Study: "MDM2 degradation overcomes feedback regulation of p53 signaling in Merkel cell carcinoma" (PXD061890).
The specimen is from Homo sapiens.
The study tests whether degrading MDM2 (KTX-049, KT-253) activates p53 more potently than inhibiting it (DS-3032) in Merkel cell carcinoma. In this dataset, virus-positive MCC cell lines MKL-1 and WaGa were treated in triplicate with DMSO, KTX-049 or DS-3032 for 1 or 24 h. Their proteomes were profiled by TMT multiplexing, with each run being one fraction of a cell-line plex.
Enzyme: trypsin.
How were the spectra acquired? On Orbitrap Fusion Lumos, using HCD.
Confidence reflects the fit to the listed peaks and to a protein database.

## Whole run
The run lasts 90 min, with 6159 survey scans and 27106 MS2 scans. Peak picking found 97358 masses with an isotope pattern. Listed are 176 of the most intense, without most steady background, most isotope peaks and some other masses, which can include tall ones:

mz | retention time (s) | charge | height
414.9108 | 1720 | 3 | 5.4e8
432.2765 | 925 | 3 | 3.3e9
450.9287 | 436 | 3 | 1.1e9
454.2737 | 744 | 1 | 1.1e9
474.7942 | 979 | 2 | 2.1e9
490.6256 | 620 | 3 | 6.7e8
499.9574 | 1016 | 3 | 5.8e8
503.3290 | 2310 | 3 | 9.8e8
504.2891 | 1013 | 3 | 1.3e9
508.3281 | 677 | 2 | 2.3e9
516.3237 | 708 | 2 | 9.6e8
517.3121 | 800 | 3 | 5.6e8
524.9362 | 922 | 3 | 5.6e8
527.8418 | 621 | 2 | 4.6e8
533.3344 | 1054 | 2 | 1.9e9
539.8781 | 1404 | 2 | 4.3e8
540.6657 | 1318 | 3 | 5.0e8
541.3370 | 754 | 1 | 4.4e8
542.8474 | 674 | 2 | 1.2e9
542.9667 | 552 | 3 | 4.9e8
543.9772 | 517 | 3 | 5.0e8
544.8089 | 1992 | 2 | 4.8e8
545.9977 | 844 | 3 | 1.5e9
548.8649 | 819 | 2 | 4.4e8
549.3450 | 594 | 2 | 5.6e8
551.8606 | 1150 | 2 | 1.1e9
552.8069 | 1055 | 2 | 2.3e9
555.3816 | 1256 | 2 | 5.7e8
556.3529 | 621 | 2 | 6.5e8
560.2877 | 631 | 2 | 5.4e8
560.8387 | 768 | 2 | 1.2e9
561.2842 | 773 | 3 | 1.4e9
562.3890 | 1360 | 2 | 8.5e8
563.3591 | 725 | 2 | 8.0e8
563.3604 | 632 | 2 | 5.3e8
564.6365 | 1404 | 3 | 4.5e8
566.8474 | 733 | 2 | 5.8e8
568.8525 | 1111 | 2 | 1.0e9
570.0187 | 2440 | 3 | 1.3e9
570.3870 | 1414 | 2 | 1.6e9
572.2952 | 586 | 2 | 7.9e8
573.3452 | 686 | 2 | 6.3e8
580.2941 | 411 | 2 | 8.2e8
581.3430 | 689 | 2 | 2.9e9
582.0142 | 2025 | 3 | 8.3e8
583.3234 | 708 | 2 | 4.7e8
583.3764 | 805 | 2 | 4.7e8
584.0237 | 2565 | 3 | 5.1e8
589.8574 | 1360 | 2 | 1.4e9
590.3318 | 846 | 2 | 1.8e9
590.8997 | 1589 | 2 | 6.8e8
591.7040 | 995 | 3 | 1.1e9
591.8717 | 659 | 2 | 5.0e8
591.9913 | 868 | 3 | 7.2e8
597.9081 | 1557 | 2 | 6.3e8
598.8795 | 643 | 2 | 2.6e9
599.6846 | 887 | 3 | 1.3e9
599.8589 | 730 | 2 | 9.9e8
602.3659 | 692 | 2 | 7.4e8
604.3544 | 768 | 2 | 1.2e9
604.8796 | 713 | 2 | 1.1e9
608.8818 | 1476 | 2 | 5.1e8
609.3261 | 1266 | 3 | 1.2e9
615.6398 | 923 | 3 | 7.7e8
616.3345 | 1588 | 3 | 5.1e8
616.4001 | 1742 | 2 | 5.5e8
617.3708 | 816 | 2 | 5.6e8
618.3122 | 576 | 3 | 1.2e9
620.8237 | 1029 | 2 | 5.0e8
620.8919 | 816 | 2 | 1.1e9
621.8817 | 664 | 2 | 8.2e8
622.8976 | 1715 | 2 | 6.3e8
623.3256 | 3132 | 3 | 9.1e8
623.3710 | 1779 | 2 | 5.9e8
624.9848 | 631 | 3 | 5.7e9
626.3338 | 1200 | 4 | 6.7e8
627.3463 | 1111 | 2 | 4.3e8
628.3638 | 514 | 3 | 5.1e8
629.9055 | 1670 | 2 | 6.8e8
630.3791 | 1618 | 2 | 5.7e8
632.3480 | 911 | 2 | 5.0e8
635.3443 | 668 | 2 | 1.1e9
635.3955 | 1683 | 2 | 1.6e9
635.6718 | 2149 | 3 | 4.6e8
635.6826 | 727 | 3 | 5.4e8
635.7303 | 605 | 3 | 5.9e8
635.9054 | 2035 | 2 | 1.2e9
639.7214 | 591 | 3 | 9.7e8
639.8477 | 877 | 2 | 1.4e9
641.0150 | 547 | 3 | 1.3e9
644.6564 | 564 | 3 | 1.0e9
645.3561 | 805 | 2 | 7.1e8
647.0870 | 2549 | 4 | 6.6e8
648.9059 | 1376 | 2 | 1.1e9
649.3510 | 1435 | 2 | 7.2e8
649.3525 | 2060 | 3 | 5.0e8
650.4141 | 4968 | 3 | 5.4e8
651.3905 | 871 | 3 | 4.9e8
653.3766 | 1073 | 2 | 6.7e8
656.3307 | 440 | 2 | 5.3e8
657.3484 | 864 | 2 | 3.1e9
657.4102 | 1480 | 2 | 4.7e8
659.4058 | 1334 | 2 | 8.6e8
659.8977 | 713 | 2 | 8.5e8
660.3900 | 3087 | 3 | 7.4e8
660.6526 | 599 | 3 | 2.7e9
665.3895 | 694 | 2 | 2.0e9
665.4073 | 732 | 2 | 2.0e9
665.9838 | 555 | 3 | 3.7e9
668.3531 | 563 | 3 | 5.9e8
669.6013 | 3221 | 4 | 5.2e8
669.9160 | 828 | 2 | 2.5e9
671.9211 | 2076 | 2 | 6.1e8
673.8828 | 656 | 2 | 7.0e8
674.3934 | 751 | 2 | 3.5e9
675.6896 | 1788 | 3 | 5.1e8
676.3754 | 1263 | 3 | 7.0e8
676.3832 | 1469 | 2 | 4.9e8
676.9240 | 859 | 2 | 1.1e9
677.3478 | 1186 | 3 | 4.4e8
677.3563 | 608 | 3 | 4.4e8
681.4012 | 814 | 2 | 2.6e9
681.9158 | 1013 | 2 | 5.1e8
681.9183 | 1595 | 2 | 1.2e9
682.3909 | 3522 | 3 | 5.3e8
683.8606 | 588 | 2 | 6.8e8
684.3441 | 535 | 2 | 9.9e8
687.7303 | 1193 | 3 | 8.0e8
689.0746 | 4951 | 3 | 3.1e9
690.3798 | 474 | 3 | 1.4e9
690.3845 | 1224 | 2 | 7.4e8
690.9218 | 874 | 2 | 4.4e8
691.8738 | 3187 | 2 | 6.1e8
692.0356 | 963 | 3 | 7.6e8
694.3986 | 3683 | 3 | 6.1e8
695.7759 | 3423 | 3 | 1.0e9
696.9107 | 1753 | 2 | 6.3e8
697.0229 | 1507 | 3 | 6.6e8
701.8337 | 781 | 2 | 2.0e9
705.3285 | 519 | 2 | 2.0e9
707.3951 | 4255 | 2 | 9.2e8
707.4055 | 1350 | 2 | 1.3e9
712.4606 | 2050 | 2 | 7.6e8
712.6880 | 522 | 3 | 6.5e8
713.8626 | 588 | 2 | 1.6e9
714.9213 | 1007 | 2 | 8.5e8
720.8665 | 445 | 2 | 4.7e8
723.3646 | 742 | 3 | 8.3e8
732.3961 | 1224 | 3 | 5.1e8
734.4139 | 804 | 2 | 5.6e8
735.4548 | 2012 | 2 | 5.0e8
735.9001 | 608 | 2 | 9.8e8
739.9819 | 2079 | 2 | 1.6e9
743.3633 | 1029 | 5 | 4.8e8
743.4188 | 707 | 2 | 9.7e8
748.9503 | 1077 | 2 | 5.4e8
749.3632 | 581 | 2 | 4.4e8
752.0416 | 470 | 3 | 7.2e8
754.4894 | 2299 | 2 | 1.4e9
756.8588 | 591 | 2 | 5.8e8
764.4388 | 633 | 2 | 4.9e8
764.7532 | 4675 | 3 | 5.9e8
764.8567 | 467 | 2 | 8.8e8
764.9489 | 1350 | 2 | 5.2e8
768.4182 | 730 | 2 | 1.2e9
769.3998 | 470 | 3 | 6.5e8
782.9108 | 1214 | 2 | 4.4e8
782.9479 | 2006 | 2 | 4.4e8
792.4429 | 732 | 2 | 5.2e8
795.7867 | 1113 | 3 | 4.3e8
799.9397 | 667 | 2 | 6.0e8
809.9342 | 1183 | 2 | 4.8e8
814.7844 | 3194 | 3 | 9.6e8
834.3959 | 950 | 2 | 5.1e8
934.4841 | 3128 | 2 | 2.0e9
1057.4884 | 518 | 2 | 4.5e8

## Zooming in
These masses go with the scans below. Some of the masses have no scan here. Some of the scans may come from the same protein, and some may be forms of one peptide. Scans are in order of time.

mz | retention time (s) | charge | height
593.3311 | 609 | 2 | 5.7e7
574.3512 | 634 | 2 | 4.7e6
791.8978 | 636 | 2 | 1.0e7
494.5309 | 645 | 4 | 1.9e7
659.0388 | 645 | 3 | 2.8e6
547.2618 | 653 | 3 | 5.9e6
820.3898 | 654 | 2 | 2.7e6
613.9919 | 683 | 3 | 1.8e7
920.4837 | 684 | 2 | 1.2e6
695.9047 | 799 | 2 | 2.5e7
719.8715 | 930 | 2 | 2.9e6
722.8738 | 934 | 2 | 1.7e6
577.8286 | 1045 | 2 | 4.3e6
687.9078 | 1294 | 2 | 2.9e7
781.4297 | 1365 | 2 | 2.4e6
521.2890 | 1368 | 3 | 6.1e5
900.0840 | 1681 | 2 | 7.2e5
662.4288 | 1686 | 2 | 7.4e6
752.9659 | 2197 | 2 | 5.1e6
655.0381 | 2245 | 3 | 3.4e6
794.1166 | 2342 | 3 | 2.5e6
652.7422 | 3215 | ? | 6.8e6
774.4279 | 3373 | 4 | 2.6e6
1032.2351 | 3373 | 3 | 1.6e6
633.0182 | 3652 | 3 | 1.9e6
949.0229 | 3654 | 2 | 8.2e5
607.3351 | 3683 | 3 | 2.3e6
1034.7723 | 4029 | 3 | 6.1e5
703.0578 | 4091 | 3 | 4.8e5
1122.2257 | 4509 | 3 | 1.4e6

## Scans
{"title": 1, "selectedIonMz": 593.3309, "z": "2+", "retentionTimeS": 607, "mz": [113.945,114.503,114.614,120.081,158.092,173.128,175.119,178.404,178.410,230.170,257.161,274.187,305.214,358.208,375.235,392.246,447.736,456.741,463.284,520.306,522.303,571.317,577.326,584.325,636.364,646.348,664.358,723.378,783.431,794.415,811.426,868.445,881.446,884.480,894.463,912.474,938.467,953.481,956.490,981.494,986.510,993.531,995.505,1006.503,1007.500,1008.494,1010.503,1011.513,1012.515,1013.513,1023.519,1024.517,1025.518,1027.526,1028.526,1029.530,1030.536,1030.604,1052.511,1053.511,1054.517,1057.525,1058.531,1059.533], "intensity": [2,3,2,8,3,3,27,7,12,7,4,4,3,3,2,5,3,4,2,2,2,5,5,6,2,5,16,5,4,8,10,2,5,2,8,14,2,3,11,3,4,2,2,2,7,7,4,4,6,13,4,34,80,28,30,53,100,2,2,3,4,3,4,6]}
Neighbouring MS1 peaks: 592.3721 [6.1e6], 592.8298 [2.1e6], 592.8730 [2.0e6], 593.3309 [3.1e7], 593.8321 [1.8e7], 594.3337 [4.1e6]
Possible peptides:
1. (+304.21)-SQGSVTFR [90%]
Annotated peaks: 175.119 is y1+; 522.303 is y4+; 794.415 is y7+; 392.246 is b1+; 520.306 is b2+; 577.326 is b3+; 664.358 is b4+; 158.092 is y1-NH3+; 646.348 is b4-H2O+; 993.531 is b7-H2O+; 636.364 is a4+; 584.325 is precursor-H2O++; 120.081 is Imm-F; 305.214 is cleaved tag

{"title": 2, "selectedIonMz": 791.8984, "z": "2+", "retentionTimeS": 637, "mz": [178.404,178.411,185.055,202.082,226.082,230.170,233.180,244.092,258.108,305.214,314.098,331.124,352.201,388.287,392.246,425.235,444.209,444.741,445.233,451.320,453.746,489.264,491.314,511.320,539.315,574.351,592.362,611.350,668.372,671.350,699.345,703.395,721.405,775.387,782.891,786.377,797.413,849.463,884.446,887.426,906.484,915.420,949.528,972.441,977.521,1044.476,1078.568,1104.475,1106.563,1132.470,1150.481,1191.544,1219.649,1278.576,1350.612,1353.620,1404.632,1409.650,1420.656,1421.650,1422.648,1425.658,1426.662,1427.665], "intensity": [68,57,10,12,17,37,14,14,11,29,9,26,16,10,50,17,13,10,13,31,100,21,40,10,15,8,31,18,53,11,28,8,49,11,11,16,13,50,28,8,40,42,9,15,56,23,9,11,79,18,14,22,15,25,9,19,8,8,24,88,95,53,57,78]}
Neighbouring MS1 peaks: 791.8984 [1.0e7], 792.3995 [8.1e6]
Possible peptides:
1. (+304.21)-SFC(+57.02)SEGC(+57.02)K(+304.21) [99%]
Annotated peaks: 451.320 is y1+; 611.350 is y2+; 668.372 is y3+; 797.413 is y4+; 884.446 is y5+; 1044.476 is y6+; 1191.544 is y7+; 392.246 is b1+; 539.315 is b2+; 699.345 is b3+; 786.377 is b4+; 915.420 is b5+; 972.441 is b6+; 1132.470 is b7+; 511.320 is a2+; 671.350 is a3+; 887.426 is a5+; 1104.475 is a7+; 782.891 is precursor-H2O++; 305.214 is cleaved tag

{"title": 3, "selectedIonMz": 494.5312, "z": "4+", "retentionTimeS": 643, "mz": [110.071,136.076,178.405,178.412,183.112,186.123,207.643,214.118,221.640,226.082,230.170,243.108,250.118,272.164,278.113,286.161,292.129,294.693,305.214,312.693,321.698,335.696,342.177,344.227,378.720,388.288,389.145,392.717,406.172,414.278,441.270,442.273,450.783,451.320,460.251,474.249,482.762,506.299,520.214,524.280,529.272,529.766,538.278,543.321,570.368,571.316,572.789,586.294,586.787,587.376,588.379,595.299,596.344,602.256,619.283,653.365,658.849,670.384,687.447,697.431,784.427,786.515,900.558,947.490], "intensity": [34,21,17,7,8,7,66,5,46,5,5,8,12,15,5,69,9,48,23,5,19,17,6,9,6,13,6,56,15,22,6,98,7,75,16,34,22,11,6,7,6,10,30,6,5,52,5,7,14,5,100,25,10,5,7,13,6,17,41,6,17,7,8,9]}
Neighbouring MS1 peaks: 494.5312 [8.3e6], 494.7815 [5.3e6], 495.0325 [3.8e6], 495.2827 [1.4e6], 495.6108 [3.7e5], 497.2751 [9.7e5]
Possible peptides:
1. (+304.21)-HEVNYQNVVHK(+304.21) [99%]
Annotated peaks: 451.320 is y1+; 588.379 is y2+; 294.693 is y2++; 687.447 is y3+; 344.227 is y3++; 786.515 is y4+; 900.558 is y5+; 450.783 is y5++; 596.344 is y7++; 653.365 is y8++; 442.273 is b1+; 221.640 is b1++; 571.316 is b2+; 286.161 is b2++; 670.384 is b3+; 335.696 is b3++; 784.427 is b4+; 392.717 is b4++; 947.490 is b5+; 474.249 is b5++; 538.278 is b6++; 595.299 is b7++; 570.368 is y2-H2O+; 506.299 is y6-NH3++; 529.272 is b6-H2O++; 529.766 is b6-NH3++; 586.294 is b7-H2O++; 586.787 is b7-NH3++; 414.278 is a1+; 543.321 is a2+; 186.123 is internal VN-CO; 214.118 is internal VN; 243.108 is internal QN; 250.118 is internal NY-CO; 278.113 is internal NY; 292.129 is internal YQ; 342.177 is internal QNV; 406.172 is internal NYQ; 520.214 is internal NYQN; 110.071 is Imm-H; 136.076 is Imm-Y; 305.214 is cleaved tag

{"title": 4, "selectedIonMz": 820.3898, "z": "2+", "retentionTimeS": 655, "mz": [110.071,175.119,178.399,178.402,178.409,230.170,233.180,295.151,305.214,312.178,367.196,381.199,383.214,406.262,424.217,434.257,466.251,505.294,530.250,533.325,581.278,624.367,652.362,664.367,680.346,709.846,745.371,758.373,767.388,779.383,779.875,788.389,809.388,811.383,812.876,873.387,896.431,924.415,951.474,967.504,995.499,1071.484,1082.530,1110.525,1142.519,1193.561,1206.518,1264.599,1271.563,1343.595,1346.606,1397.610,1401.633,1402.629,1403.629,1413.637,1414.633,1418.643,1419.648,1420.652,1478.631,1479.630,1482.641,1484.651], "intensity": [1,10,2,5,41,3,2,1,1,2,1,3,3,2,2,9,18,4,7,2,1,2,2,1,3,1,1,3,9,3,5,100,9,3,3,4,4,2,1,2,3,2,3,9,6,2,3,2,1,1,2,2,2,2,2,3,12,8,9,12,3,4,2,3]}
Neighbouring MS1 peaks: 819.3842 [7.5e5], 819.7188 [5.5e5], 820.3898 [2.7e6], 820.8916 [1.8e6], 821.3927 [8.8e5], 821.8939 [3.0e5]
Possible peptides:
1. (+304.21)-EAFDEVDM(+15.99)AHR [99%]
Annotated peaks: 175.119 is y1+; 312.178 is y2+; 383.214 is y3+; 530.250 is y4+; 873.387 is y7+; 1206.518 is y10+; 434.257 is b1+; 505.294 is b2+; 652.362 is b3+; 767.388 is b4+; 896.431 is b5+; 995.499 is b6+; 1110.525 is b7+; 295.151 is y2-NH3+; 466.251 is y4-CH4SO+; 581.278 is y5-CH4SO+; 680.346 is y6-CH4SO+; 809.388 is y7-CH4SO+; 924.415 is y8-CH4SO+; 1071.484 is y9-CH4SO+; 1142.519 is y10-CH4SO+; 1193.561 is b8-CH4SO+; 1264.599 is b9-CH4SO+; 406.262 is a1+; 624.367 is a3+; 967.504 is a6+; 1082.530 is a7+; 788.389 is precursor-CH4SO++; 811.383 is precursor-H2O++; 110.071 is Imm-H; 305.214 is cleaved tag

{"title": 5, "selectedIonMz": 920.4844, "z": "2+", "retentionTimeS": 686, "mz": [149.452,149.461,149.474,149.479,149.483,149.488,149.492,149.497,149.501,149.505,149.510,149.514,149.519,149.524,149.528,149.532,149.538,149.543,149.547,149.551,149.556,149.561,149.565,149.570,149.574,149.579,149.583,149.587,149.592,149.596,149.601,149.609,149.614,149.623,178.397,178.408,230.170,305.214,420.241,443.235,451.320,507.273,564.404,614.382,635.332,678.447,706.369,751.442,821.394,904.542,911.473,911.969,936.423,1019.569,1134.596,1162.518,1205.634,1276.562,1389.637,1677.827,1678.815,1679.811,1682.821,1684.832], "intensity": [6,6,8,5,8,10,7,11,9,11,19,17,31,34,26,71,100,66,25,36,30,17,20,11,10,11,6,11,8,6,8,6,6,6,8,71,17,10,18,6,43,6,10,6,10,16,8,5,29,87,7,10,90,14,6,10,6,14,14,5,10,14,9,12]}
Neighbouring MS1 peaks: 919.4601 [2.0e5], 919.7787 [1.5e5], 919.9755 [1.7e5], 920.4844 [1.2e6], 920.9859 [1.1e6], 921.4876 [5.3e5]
Possible peptides:
1. (+304.21)-DSQADDPENIK(+304.21) [99%]
Annotated peaks: 451.320 is y1+; 564.404 is y2+; 678.447 is y3+; 904.542 is y5+; 1019.569 is y6+; 1134.596 is y7+; 1205.634 is y8+; 420.241 is b1+; 507.273 is b2+; 635.332 is b3+; 706.369 is b4+; 821.394 is b5+; 936.423 is b6+; 1162.518 is b8+; 1276.562 is b9+; 1389.637 is b10+; 911.473 is precursor-H2O++; 911.969 is precursor-NH3++; 305.214 is cleaved tag

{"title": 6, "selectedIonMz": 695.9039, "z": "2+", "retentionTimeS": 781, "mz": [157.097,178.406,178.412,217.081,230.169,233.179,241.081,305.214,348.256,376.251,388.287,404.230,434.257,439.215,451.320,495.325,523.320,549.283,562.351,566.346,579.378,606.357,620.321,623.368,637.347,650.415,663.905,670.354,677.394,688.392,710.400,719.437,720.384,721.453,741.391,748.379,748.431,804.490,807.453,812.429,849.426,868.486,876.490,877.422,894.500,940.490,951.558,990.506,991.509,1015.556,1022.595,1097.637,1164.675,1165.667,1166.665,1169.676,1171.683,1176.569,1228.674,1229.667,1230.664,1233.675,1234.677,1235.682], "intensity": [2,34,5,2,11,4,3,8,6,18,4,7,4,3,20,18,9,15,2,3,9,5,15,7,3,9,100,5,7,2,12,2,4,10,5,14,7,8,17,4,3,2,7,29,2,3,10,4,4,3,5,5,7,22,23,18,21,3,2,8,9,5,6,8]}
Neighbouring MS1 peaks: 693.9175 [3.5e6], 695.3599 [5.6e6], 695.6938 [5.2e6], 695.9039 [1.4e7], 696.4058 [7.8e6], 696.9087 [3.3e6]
Possible peptides:
1. (+304.21)-AFM(+15.99)AAQK(+304.21) [99%]
Annotated peaks: 451.320 is y1+; 579.378 is y2+; 650.415 is y3+; 721.453 is y4+; 868.486 is y5+; 1015.556 is y6+; 376.251 is b1+; 523.320 is b2+; 670.354 is b3+; 741.391 is b4+; 812.429 is b5+; 940.490 is b6+; 562.351 is y2-NH3+; 804.490 is y5-CH4SO+; 951.558 is y6-CH4SO+; 606.357 is b3-CH4SO+; 677.394 is b4-CH4SO+; 748.431 is b5-CH4SO+; 876.490 is b6-CH4SO+; 348.256 is a1+; 495.325 is a2+; 663.905 is precursor-CH4SO++; 305.214 is cleaved tag

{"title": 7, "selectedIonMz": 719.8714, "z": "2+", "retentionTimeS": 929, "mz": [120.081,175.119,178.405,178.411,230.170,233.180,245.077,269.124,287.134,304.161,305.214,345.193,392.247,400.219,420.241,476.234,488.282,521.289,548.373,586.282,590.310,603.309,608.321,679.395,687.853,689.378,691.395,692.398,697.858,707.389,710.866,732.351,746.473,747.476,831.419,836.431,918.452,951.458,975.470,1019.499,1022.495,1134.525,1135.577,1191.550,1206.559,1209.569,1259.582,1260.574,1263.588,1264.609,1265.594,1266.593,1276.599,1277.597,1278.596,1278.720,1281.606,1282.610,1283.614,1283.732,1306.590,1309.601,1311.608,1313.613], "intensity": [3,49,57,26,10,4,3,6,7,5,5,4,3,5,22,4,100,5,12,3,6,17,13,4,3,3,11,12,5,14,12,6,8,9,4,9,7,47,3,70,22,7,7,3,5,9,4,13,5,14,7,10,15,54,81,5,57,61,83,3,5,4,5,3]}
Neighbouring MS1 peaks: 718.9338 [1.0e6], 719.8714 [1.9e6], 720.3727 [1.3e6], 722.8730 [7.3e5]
Possible peptides:
1. (+304.21)-DTSVEDALER [99%]
Annotated peaks: 175.119 is y1+; 304.161 is y2+; 488.282 is y4+; 603.309 is y5+; 732.351 is y6+; 831.419 is y7+; 918.452 is y8+; 1019.499 is y9+; 420.241 is b1+; 521.289 is b2+; 608.321 is b3+; 707.389 is b4+; 836.431 is b5+; 951.458 is b6+; 1022.495 is b7+; 1135.577 is b8+; 287.134 is y2-NH3+; 400.219 is y3-NH3+; 586.282 is y5-NH3+; 590.310 is b3-H2O+; 689.378 is b4-H2O+; 392.247 is a1+; 679.395 is a4+; 710.866 is precursor-H2O++; 245.077 is internal ED; 305.214 is cleaved tag

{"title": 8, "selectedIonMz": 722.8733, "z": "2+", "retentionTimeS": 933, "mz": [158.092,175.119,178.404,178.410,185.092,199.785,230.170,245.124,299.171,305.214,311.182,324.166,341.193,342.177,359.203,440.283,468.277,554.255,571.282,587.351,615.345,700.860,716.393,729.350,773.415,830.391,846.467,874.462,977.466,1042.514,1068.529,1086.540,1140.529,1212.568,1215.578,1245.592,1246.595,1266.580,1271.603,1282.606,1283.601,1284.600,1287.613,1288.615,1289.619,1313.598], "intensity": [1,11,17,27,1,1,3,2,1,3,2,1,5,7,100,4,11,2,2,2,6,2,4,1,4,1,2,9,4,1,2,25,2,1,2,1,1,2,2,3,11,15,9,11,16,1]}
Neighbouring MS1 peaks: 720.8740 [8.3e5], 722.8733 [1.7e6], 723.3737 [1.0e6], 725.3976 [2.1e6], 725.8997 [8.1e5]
Possible peptides:
1. (+304.21)-YFTGTPDPSR [99%]
Annotated peaks: 175.119 is y1+; 359.203 is y3+; 571.282 is y5+; 729.350 is y7+; 830.391 is y8+; 977.466 is y9+; 468.277 is b1+; 615.345 is b2+; 716.393 is b3+; 773.415 is b4+; 874.462 is b5+; 1086.540 is b7+; 158.092 is y1-NH3+; 245.124 is y2-NH3+; 341.193 is y3-H2O+; 342.177 is y3-NH3+; 554.255 is y5-NH3+; 1068.529 is b7-H2O+; 440.283 is a1+; 587.351 is a2+; 846.467 is a5+; 185.092 is internal PS; 305.214 is cleaved tag

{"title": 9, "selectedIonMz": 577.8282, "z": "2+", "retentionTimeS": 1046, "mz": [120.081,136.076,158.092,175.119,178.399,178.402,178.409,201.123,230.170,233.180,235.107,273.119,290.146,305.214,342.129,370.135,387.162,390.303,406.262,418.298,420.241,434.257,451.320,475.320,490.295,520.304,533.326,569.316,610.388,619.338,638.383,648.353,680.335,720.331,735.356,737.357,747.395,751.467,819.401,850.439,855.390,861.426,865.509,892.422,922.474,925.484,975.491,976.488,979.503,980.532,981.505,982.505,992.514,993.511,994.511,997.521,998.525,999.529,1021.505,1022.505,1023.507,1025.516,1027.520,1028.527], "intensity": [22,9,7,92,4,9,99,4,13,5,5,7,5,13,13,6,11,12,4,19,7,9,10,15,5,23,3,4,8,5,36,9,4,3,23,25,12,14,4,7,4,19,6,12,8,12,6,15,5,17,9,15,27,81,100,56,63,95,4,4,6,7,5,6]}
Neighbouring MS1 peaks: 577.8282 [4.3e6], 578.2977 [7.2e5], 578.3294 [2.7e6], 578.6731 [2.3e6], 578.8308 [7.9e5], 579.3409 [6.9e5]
Possible peptides:
1. (+304.21)-IGYLNDR [99%]
Annotated peaks: 175.119 is y1+; 290.146 is y2+; 680.335 is y5+; 737.357 is y6+; 418.298 is b1+; 475.320 is b2+; 638.383 is b3+; 751.467 is b4+; 865.509 is b5+; 980.532 is b6+; 158.092 is y1-NH3+; 273.119 is y2-NH3+; 387.162 is y3-NH3+; 720.331 is y6-NH3+; 390.303 is a1+; 610.388 is a3+; 569.316 is precursor-NH3++; 136.076 is Imm-Y; 305.214 is cleaved tag

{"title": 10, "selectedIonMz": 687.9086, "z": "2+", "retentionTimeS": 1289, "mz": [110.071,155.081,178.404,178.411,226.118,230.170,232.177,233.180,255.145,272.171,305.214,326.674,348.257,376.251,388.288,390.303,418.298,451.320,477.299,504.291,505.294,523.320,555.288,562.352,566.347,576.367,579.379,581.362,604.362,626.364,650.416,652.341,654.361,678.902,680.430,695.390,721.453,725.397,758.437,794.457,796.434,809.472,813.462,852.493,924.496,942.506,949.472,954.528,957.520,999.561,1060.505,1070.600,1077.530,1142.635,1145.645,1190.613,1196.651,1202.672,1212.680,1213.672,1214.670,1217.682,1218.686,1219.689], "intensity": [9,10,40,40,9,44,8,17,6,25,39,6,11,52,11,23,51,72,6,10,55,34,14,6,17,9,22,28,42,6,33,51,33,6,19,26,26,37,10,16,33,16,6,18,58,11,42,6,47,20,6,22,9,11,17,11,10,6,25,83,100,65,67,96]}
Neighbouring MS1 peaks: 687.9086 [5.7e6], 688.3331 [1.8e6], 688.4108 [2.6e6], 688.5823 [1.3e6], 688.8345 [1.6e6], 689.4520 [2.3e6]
Relative to scan 6, this peptide measures about 15.99 Da lighter. Recurring here: scan 6's b1+, b2+, y1+, y2+, y3+ and y4+. Shifted by that mass: scan 6's b3+ to 654.361, b4+ to 725.397, b5+ to 796.434, b6+ to 924.496, y5+ to 852.493.
Possible peptides:
1. (+304.21)-AFMAAQK(+304.21) [99%]
Annotated peaks: 451.320 is y1+; 579.379 is y2+; 650.416 is y3+; 721.453 is y4+; 852.493 is y5+; 999.561 is y6+; 376.251 is b1+; 523.320 is b2+; 654.361 is b3+; 725.397 is b4+; 796.434 is b5+; 924.496 is b6+; 562.352 is y2-NH3+; 348.257 is a1+; 626.364 is a3+; 678.902 is precursor-H2O++; 305.214 is cleaved tag

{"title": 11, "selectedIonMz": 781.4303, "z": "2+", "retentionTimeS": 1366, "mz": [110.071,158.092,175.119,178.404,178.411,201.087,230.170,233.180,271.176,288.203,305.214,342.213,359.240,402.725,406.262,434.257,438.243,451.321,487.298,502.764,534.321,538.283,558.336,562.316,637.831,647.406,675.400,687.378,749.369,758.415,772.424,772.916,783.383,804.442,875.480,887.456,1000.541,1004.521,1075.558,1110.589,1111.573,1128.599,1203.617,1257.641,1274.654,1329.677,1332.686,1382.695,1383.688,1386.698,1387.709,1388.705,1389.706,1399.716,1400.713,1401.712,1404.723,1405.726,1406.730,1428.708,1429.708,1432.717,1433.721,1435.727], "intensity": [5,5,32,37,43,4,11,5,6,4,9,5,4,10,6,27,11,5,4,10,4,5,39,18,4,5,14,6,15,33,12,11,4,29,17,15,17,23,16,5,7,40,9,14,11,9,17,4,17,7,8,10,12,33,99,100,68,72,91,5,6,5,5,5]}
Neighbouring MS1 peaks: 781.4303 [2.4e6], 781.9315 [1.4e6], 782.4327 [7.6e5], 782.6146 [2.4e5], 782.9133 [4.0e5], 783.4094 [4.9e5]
Possible peptides:
1. (+304.21)-EQLEAEAQALR [99%]
Annotated peaks: 175.119 is y1+; 288.203 is y2+; 359.240 is y3+; 487.298 is y4+; 558.336 is y5+; 687.378 is y6+; 758.415 is y7+; 887.456 is y8+; 1000.541 is y9+; 1128.599 is y10+; 434.257 is b1+; 562.316 is b2+; 675.400 is b3+; 804.442 is b4+; 875.480 is b5+; 1004.521 is b6+; 1075.558 is b7+; 1203.617 is b8+; 1274.654 is b9+; 158.092 is y1-NH3+; 271.176 is y2-NH3+; 342.213 is y3-NH3+; 1110.589 is y10-H2O+; 1111.573 is y10-NH3+; 406.262 is a1+; 534.321 is a2+; 647.406 is a3+; 772.424 is precursor-H2O++; 772.916 is precursor-NH3++; 305.214 is cleaved tag

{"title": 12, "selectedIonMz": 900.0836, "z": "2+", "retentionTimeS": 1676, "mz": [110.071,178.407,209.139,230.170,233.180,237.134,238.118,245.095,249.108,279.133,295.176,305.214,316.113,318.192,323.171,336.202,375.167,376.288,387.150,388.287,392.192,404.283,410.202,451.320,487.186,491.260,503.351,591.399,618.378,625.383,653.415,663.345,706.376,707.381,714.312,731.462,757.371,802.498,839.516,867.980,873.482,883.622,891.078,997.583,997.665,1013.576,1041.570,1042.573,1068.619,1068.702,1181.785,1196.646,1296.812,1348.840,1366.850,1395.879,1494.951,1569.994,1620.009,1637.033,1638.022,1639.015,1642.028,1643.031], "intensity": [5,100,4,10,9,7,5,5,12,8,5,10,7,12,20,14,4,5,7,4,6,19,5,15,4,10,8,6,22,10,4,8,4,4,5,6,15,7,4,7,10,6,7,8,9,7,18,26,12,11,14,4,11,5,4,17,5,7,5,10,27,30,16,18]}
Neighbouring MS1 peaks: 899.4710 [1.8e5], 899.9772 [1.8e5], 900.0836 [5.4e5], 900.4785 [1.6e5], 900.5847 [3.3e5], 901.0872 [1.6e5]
Possible peptides:
1. (+304.21)-VVDLANK(+304.21)K(+304.21) [99%]
Annotated peaks: 451.320 is y1+; 883.622 is y2+; 997.665 is y3+; 1068.702 is y4+; 1181.785 is y5+; 591.399 is y5++; 1296.812 is y6+; 1395.879 is y7+; 404.283 is b1+; 503.351 is b2+; 618.378 is b3+; 731.462 is b4+; 802.498 is b5+; 1348.840 is b7+; 376.288 is a1+; 891.078 is precursor-H2O++; 305.214 is cleaved tag

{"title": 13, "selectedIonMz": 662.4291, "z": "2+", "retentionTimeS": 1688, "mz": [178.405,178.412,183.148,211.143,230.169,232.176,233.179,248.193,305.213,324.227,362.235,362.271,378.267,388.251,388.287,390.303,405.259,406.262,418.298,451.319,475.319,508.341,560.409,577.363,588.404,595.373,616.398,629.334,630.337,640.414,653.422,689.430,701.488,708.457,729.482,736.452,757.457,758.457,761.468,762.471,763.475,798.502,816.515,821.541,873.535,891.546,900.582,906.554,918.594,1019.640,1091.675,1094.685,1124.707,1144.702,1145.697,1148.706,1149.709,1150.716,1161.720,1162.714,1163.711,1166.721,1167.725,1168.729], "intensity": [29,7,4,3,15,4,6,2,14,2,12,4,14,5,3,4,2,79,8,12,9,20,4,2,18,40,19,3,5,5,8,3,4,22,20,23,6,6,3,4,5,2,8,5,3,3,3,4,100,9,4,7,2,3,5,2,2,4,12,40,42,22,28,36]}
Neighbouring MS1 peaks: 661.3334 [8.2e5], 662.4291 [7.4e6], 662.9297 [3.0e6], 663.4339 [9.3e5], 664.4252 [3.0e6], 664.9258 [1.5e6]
Possible peptides:
1. (+304.21)-TPLLSGK(+304.21) [99%]
Annotated peaks: 451.319 is y1+; 508.341 is y2+; 595.373 is y3+; 708.457 is y4+; 821.541 is y5+; 918.594 is y6+; 406.262 is b1+; 616.398 is b3+; 729.482 is b4+; 816.515 is b5+; 873.535 is b6+; 577.363 is y3-H2O+; 900.582 is y6-H2O+; 798.502 is b5-H2O+; 378.267 is a1+; 475.319 is a2+; 588.404 is a3+; 701.488 is a4+; 653.422 is precursor-H2O++; 183.148 is internal PL-CO; 211.143 is internal PL; 324.227 is internal PLL; 305.213 is cleaved tag

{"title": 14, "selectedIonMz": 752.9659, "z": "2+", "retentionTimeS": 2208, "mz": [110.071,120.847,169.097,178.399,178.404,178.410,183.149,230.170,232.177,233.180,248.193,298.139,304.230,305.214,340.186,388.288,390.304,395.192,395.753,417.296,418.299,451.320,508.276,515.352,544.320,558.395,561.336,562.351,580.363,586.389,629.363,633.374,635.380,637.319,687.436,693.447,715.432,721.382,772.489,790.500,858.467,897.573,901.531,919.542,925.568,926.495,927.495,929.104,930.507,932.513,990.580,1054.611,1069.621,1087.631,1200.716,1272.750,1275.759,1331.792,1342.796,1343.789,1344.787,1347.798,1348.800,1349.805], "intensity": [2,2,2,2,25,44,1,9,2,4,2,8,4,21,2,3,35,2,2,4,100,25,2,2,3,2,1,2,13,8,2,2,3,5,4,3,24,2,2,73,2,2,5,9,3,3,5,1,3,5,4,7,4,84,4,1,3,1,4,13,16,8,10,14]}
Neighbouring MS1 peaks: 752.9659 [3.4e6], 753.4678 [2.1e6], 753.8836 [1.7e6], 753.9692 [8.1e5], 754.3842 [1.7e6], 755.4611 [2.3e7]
Possible peptides:
1. (+304.21)-LPAEPLEK(+304.21) [99%]
Annotated peaks: 451.320 is y1+; 580.363 is y2+; 693.447 is y3+; 790.500 is y4+; 395.753 is y4++; 919.542 is y5+; 990.580 is y6+; 1087.631 is y7+; 544.320 is y7++; 418.299 is b1+; 515.352 is b2+; 586.389 is b3+; 715.432 is b4+; 925.568 is b6+; 1054.611 is b7+; 562.351 is y2-H2O+; 772.489 is y4-H2O+; 901.531 is y5-H2O+; 1069.621 is y7-H2O+; 390.304 is a1+; 558.395 is a3+; 687.436 is a4+; 897.573 is a6+; 169.097 is internal PA; 298.139 is internal PAE; 340.186 is internal EPL; 395.192 is internal PAEP; 508.276 is internal PAEPL; 637.319 is internal PAEPLE; 305.214 is cleaved tag

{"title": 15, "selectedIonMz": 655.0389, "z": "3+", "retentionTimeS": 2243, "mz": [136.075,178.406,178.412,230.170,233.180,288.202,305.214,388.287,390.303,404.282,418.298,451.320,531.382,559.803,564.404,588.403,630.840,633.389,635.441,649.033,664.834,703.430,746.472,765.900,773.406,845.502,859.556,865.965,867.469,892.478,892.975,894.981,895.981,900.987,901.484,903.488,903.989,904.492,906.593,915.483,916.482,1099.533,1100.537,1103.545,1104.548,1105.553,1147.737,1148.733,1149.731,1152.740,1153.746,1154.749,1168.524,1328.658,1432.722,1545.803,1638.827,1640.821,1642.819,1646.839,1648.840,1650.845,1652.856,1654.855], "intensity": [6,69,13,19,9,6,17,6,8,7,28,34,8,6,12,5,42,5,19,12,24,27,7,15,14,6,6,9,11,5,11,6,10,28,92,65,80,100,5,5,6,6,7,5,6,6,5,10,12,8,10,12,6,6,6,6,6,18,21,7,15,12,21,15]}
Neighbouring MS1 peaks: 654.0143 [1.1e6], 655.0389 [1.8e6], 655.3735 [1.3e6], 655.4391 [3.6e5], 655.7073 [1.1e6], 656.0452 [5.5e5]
Possible peptides:
1. (+304.21)-IIGDASTQTDALK(+304.21) with a sodium ion in place of a proton (+21.982 Da) (unlocalised) [90%]
Annotated peaks: 451.320 is y1+; 564.404 is y2+; 635.441 is y3+; 630.840 is y9++; 1432.722 is y11+; 1545.803 is y12+; 773.406 is y12++; 418.298 is b1+; 531.382 is b2+; 588.403 is b3+; 703.430 is b4+; 1328.658 is b10+; 390.303 is a1+; 649.033 is precursor-H2O+++; 305.214 is cleaved tag

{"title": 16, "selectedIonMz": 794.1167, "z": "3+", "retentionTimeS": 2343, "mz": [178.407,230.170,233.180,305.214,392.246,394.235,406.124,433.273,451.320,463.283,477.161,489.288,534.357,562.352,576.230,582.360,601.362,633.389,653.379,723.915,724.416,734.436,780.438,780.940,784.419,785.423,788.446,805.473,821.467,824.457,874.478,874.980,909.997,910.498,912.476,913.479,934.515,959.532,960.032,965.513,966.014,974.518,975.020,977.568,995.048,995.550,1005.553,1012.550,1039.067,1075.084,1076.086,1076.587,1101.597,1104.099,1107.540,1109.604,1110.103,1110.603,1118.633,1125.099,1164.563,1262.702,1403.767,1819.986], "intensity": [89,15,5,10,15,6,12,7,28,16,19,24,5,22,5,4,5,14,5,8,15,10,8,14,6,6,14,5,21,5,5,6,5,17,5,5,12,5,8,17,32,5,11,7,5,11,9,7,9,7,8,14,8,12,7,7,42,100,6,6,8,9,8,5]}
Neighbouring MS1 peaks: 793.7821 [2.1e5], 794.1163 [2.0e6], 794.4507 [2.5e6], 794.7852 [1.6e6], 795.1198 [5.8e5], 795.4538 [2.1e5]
Possible peptides:
1. (+304.21)-SAVATAEALGLDRPASDK(+304.21) [99%]
Annotated peaks: 451.320 is y1+; 653.379 is y3+; 724.416 is y4+; 821.467 is y5+; 977.568 is y6+; 489.288 is y6++; 1262.702 is y9+; 723.915 is y11++; 874.478 is y14++; 909.997 is y15++; 959.532 is y16++; 995.048 is y17++; 392.246 is b1+; 463.283 is b2+; 562.352 is b3+; 633.389 is b4+; 734.436 is b5+; 805.473 is b6+; 934.515 is b7+; 1005.553 is b8+; 1118.633 is b9+; 1403.767 is b12+; 780.438 is b13++; 965.513 is b17++; 534.357 is a3+; 305.214 is cleaved tag; 780.940 is b13++ 13C; 874.980 is y14++ 13C; 960.032 is y16++ 13C; 966.014 is b17++ 13C

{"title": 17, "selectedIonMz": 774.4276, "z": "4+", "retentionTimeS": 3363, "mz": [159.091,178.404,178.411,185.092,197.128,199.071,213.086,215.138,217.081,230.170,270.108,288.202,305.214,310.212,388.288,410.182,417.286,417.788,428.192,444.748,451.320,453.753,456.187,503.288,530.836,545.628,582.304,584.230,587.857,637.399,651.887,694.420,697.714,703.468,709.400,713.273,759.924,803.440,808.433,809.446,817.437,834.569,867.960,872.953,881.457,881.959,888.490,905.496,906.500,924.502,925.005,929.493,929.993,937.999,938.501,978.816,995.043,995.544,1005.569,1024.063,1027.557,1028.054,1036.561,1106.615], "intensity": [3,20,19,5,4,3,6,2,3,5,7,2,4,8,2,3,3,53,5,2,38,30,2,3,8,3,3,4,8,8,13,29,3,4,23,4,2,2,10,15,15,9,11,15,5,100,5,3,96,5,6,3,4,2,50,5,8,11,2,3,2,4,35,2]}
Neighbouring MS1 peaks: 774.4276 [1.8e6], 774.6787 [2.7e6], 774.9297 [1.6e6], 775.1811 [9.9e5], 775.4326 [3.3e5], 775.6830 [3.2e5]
Possible peptides:
1. (+304.21)-PK(+304.21)PENQDESELLTVPDGWK(+304.21) [99%]
Annotated peaks: 451.320 is y1+; 637.399 is y2+; 694.420 is y3+; 809.446 is y4+; 906.500 is y5+; 453.753 is y5++; 1005.569 is y6+; 503.288 is y6++; 1106.615 is y7+; 834.569 is b2+; 417.788 is b2++; 530.836 is b4++; 587.857 is b5++; 651.887 is b6++; 709.400 is b7++; 817.437 is b9++; 881.959 is b10++; 938.501 is b11++; 995.043 is b12++; 888.490 is y5-H2O+; 444.748 is y5-H2O++; 808.433 is b9-H2O++; 872.953 is b10-H2O++; 929.493 is b11-H2O++; 929.993 is b11-NH3++; 1036.561 is b13-H2O++; 185.092 is internal PD-CO; 197.128 is internal VP; 199.071 is internal ES-H2O; 213.086 is internal PD; 215.138 is internal LT; 217.081 is internal ES; 270.108 is internal PDG; 456.187 is internal PDGW; 584.230 is internal PENQD; 713.273 is internal PENQDE; 159.091 is Imm-W; 305.214 is cleaved tag; 995.544 is b12++ 13C

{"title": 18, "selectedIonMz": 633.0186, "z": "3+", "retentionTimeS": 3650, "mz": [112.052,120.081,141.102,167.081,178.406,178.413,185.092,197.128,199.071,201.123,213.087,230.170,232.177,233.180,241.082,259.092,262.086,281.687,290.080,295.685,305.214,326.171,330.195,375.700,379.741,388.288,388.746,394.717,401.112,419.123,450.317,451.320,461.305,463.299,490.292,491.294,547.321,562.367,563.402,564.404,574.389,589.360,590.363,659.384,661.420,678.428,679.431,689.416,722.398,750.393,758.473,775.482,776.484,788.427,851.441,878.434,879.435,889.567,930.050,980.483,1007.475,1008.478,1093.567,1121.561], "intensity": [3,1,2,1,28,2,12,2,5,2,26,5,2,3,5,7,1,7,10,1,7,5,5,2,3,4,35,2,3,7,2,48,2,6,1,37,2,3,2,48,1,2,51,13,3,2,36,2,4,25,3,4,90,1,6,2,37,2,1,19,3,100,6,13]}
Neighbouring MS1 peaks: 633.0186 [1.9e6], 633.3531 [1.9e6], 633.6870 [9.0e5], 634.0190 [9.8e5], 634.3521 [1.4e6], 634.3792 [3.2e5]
Possible peptides:
1. (+304.21)-WVC(+57.02)EEIPDLK(+304.21) [99%]
Annotated peaks: 451.320 is y1+; 564.404 is y2+; 679.431 is y3+; 776.484 is y4+; 388.746 is y4++; 889.567 is y5+; 491.294 is b1+; 590.363 is b2+; 750.393 is b3+; 879.435 is b4+; 1008.478 is b5+; 1121.561 is b6+; 661.420 is y3-H2O+; 758.473 is y4-H2O+; 379.741 is y4-H2O++; 463.299 is a1+; 562.367 is a2+; 722.398 is a3+; 851.441 is a4+; 980.483 is a5+; 1093.567 is a6+; 185.092 is internal PD-CO; 213.087 is internal PD; 241.082 is internal EE-H2O; 259.092 is internal EE; 262.086 is internal C(+57.02)E-CO; 290.080 is internal C(+57.02)E; 326.171 is internal IPD; 401.112 is internal C(+57.02)EE-H2O; 419.123 is internal C(+57.02)EE; 305.214 is cleaved tag

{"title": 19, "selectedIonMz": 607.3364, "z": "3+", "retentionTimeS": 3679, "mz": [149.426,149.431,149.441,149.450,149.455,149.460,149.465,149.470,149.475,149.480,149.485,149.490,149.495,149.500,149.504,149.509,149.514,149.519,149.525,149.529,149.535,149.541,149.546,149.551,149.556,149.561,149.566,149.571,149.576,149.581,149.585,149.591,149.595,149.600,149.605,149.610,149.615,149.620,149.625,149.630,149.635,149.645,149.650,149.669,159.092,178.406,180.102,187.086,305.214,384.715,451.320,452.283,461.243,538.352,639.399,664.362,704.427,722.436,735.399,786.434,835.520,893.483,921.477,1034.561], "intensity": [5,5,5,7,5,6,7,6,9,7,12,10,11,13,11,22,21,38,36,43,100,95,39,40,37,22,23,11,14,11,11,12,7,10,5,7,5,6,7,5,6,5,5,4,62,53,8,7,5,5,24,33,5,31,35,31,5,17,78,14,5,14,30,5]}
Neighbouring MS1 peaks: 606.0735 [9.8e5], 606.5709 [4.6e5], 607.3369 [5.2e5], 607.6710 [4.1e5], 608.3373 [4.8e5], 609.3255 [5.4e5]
Possible peptides:
1. (+304.21)-FPDAWLM(+15.99)TSK(+304.21) [99%]
Annotated peaks: 451.320 is y1+; 538.352 is y2+; 639.399 is y3+; 786.434 is y4+; 452.283 is b1+; 664.362 is b3+; 735.399 is b4+; 921.477 is b5+; 1034.561 is b6+; 722.436 is y4-CH4SO+; 384.715 is y4-H2O++; 835.520 is y5-CH4SO+; 893.483 is a5+; 159.092 is Imm-W; 305.214 is cleaved tag

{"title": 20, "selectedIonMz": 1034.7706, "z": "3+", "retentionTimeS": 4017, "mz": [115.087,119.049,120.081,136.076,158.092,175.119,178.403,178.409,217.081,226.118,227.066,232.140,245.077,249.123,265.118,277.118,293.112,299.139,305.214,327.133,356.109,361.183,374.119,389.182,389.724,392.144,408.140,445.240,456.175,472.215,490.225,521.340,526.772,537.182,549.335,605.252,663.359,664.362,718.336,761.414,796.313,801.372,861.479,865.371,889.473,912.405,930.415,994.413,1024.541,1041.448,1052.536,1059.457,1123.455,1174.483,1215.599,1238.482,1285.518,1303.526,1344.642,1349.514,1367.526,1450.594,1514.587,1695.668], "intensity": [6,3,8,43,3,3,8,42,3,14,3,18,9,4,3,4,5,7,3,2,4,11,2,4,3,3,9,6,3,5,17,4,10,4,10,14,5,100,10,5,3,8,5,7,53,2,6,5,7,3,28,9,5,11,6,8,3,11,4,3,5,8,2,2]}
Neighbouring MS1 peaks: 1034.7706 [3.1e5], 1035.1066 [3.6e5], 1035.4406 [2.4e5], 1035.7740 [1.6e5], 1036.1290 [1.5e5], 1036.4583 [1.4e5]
Possible peptides:
1. (+304.21)-PFDPQYYEDEFEDEEM(+15.99)LDEEGR [99%]
Annotated peaks: 175.119 is y1+; 232.140 is y2+; 361.183 is y3+; 490.225 is y4+; 605.252 is y5+; 718.336 is y6+; 865.371 is y7+; 994.413 is y8+; 1123.455 is y9+; 1238.482 is y10+; 1367.526 is y11+; 1514.587 is y12+; 549.335 is b2+; 664.362 is b3+; 761.414 is b4+; 889.473 is b5+; 1052.536 is b6+; 1215.599 is b7+; 1344.642 is b8+; 158.092 is y1-NH3+; 472.215 is y4-H2O+; 801.372 is y7-CH4SO+; 930.415 is y8-CH4SO+; 1059.457 is y9-CH4SO+; 1174.483 is y10-CH4SO+; 1303.526 is y11-CH4SO+; 1349.514 is y11-H2O+; 1450.594 is y12-CH4SO+; 521.340 is a2+; 861.479 is a5+; 1024.541 is a6+; 217.081 is internal ED-CO; 226.118 is internal PQ; 227.066 is internal ED-H2O; 245.077 is internal ED; 249.123 is internal EF-CO; 265.118 is internal YE-CO; 277.118 is internal EF; 293.112 is internal YE; 299.139 is internal YY-CO; 327.133 is internal YY; 356.109 is internal EDE-H2O; 374.119 is internal EDE; 389.182 is internal PQY; 392.144 is internal DEF; 408.140 is internal YED; 456.175 is internal YYE; 537.182 is internal YEDE; 796.313 is internal PQYYED; 120.081 is Imm-F; 136.076 is Imm-Y; 305.214 is cleaved tag

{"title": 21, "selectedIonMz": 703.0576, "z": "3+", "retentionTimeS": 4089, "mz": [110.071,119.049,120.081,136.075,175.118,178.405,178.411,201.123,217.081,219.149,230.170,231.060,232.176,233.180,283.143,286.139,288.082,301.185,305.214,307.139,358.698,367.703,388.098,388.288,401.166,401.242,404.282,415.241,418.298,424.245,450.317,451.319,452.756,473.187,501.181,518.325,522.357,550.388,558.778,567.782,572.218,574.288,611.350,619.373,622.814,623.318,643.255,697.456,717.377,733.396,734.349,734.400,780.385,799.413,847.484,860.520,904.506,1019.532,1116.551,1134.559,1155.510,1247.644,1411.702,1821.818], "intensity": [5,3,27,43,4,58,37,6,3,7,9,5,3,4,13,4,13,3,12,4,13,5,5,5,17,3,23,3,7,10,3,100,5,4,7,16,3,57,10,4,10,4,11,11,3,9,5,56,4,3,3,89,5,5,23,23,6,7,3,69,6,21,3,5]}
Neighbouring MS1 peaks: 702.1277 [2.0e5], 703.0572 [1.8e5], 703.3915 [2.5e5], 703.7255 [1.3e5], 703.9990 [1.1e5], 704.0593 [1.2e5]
Possible peptides:
1. (+304.21)-VNTDLGN(+0.98)DLYFVK(+304.21) [99%]
Annotated peaks: 451.319 is y1+; 550.388 is y2+; 697.456 is y3+; 860.520 is y4+; 404.282 is b1+; 518.325 is b2+; 619.373 is b3+; 734.400 is b4+; 847.484 is b5+; 904.506 is b6+; 1019.532 is b7+; 1134.559 is b8+; 1247.644 is b9+; 717.377 is b4-NH3+; 1116.551 is b8-H2O+; 217.081 is internal TD; 231.060 is internal N(+0.98)D; 286.139 is internal DLG; 288.082 is internal GN(+0.98)D; 401.166 is internal DLGN(+0.98); 120.081 is Imm-F; 136.075 is Imm-Y; 305.214 is cleaved tag

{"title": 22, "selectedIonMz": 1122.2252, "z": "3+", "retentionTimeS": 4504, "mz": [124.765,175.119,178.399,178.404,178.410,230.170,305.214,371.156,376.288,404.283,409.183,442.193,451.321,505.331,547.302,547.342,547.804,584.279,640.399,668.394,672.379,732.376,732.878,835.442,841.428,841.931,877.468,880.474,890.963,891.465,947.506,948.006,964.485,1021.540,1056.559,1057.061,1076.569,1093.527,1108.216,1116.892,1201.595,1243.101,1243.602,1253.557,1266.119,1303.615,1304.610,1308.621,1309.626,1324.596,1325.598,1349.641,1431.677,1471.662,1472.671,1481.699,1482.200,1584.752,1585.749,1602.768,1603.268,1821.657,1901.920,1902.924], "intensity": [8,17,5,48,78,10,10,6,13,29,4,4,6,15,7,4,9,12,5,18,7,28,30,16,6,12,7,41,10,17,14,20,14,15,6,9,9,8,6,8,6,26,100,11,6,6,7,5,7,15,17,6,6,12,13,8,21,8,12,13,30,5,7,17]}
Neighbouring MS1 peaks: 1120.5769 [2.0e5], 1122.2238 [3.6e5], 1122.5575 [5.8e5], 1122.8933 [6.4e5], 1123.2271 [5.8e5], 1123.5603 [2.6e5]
Possible peptides:
1. (+304.21)-VTYPDGRPTGDAFVLFAC(+57.02)EEYAQNALR [99%]
Annotated peaks: 175.119 is y1+; 672.379 is y6+; 835.442 is y7+; 964.485 is y8+; 1093.527 is y9+; 1253.557 is y10+; 1324.596 is y11+; 1471.662 is y12+; 1584.752 is y13+; 1901.920 is y16+; 1243.101 is y22++; 404.283 is b1+; 505.331 is b2+; 668.394 is b3+; 880.474 is b5+; 547.302 is b7++; 732.376 is b11++; 841.428 is b13++; 890.963 is b14++; 947.506 is b15++; 1056.559 is b17++; 1472.671 is y26-NH3++; 1076.569 is b7-NH3+; 376.288 is a1+; 640.399 is a3+; 371.156 is internal PTGD; 442.193 is internal PTGDA; 305.214 is cleaved tag; 547.804 is b7++ 13C; 732.878 is b11++ 13C; 841.931 is b13++ 13C; 891.465 is b14++ 13C; 948.006 is b15++ 13C; 1057.061 is b17++ 13C; 1325.598 is y11+ 13C; 1585.749 is y13+ 13C

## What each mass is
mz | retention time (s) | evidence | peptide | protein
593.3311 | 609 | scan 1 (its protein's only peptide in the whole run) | (+304.21)-SQGSVTFR | ZNF140 (rests on one peptide)
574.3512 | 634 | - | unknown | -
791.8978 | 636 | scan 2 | (+304.21)-SFC(+57.02)SEGC(+57.02)K(+304.21) | ZMYM4
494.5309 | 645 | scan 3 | (+304.21)-HEVNYQNVVHK(+304.21) | ZMYM4
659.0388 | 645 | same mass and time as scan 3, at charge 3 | (+304.21)-HEVNYQNVVHK(+304.21) | ZMYM4
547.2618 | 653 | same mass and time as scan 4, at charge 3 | (+304.21)-EAFDEVDM(+15.99)AHR | ADPRS
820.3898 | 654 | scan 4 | (+304.21)-EAFDEVDM(+15.99)AHR | ADPRS
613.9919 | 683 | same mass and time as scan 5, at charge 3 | (+304.21)-DSQADDPENIK(+304.21) | EIF4G3
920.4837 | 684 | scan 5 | (+304.21)-DSQADDPENIK(+304.21) | EIF4G3
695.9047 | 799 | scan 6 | (+304.21)-AFM(+15.99)AAQK(+304.21) | ESRP1
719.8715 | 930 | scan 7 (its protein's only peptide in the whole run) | (+304.21)-DTSVEDALER | MRPL24 (rests on one peptide)
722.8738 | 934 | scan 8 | (+304.21)-YFTGTPDPSR | SCRN1
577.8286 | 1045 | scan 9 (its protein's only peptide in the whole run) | (+304.21)-IGYLNDR | NT5C3A (rests on one peptide)
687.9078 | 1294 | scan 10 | (+304.21)-AFMAAQK(+304.21) | ESRP1
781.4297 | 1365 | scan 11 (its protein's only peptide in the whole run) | (+304.21)-EQLEAEAQALR | PBXIP1 (rests on one peptide)
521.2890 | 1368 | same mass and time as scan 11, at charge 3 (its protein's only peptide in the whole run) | (+304.21)-EQLEAEAQALR | PBXIP1 (rests on one peptide)
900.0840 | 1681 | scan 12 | (+304.21)-VVDLANK(+304.21)K(+304.21) | ESRP1
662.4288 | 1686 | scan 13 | (+304.21)-TPLLSGK(+304.21) | DOT1L
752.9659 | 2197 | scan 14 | (+304.21)-LPAEPLEK(+304.21) | PMS1
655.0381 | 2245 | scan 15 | (+304.21)-IIGDASTQTDALK(+304.21) plus a sodium ion in place of a proton (+21.982 Da), site not determined | ZMYM4
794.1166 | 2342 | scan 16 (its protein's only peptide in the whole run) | (+304.21)-SAVATAEALGLDRPASDK(+304.21) | BCOR (rests on one peptide)
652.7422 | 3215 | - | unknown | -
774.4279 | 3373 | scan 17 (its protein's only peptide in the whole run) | (+304.21)-PK(+304.21)PENQDESELLTVPDGWK(+304.21) | KRR1 (rests on one peptide)
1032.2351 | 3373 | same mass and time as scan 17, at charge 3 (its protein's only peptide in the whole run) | (+304.21)-PK(+304.21)PENQDESELLTVPDGWK(+304.21) | KRR1 (rests on one peptide)
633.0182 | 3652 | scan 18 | (+304.21)-WVC(+57.02)EEIPDLK(+304.21) | DOT1L
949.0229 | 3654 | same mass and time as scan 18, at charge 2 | (+304.21)-WVC(+57.02)EEIPDLK(+304.21) | DOT1L
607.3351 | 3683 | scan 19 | (+304.21)-FPDAWLM(+15.99)TSK(+304.21) | PMS1
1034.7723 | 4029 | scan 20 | (+304.21)-PFDPQYYEDEFEDEEM(+15.99)LDEEGR | LEO1
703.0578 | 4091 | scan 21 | (+304.21)-VNTDLGN(+0.98)DLYFVK(+304.21) | LEO1
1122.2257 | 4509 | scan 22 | (+304.21)-VTYPDGRPTGDAFVLFAC(+57.02)EEYAQNALR | ESRP1

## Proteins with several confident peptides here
- Scans 2, 3 and 15: 3 peptides of Zinc finger MYM-type protein 4 (ZMYM4, Q5VZL5). These scans cover residues 455-465, 750-757 and 919-931 of its 1548 residues.
- Scans 6, 10, 12 and 22: 3 peptides of Epithelial splicing regulatory protein 1 (ESRP1, Q6NXG1). These scans cover residues 37-44, 362-388 and 501-507 of its 681 residues.
- Scans 13 and 18: 2 peptides of Histone-lysine N-methyltransferase, H3 lysine-79 specific (DOT1L, Q8TEK3). These scans cover residues 43-52 and 1403-1409 of its 1537 residues.
- Scans 14 and 19: 2 peptides of PMS1 protein homolog 1 (PMS1, P54277). These scans cover residues 732-741 and 767-774 of its 932 residues.
- Scans 20 and 21: 2 peptides of RNA polymerase-associated protein LEO1 (LEO1, Q8WVC0). These scans cover residues 365-377 and 388-409 of its 666 residues.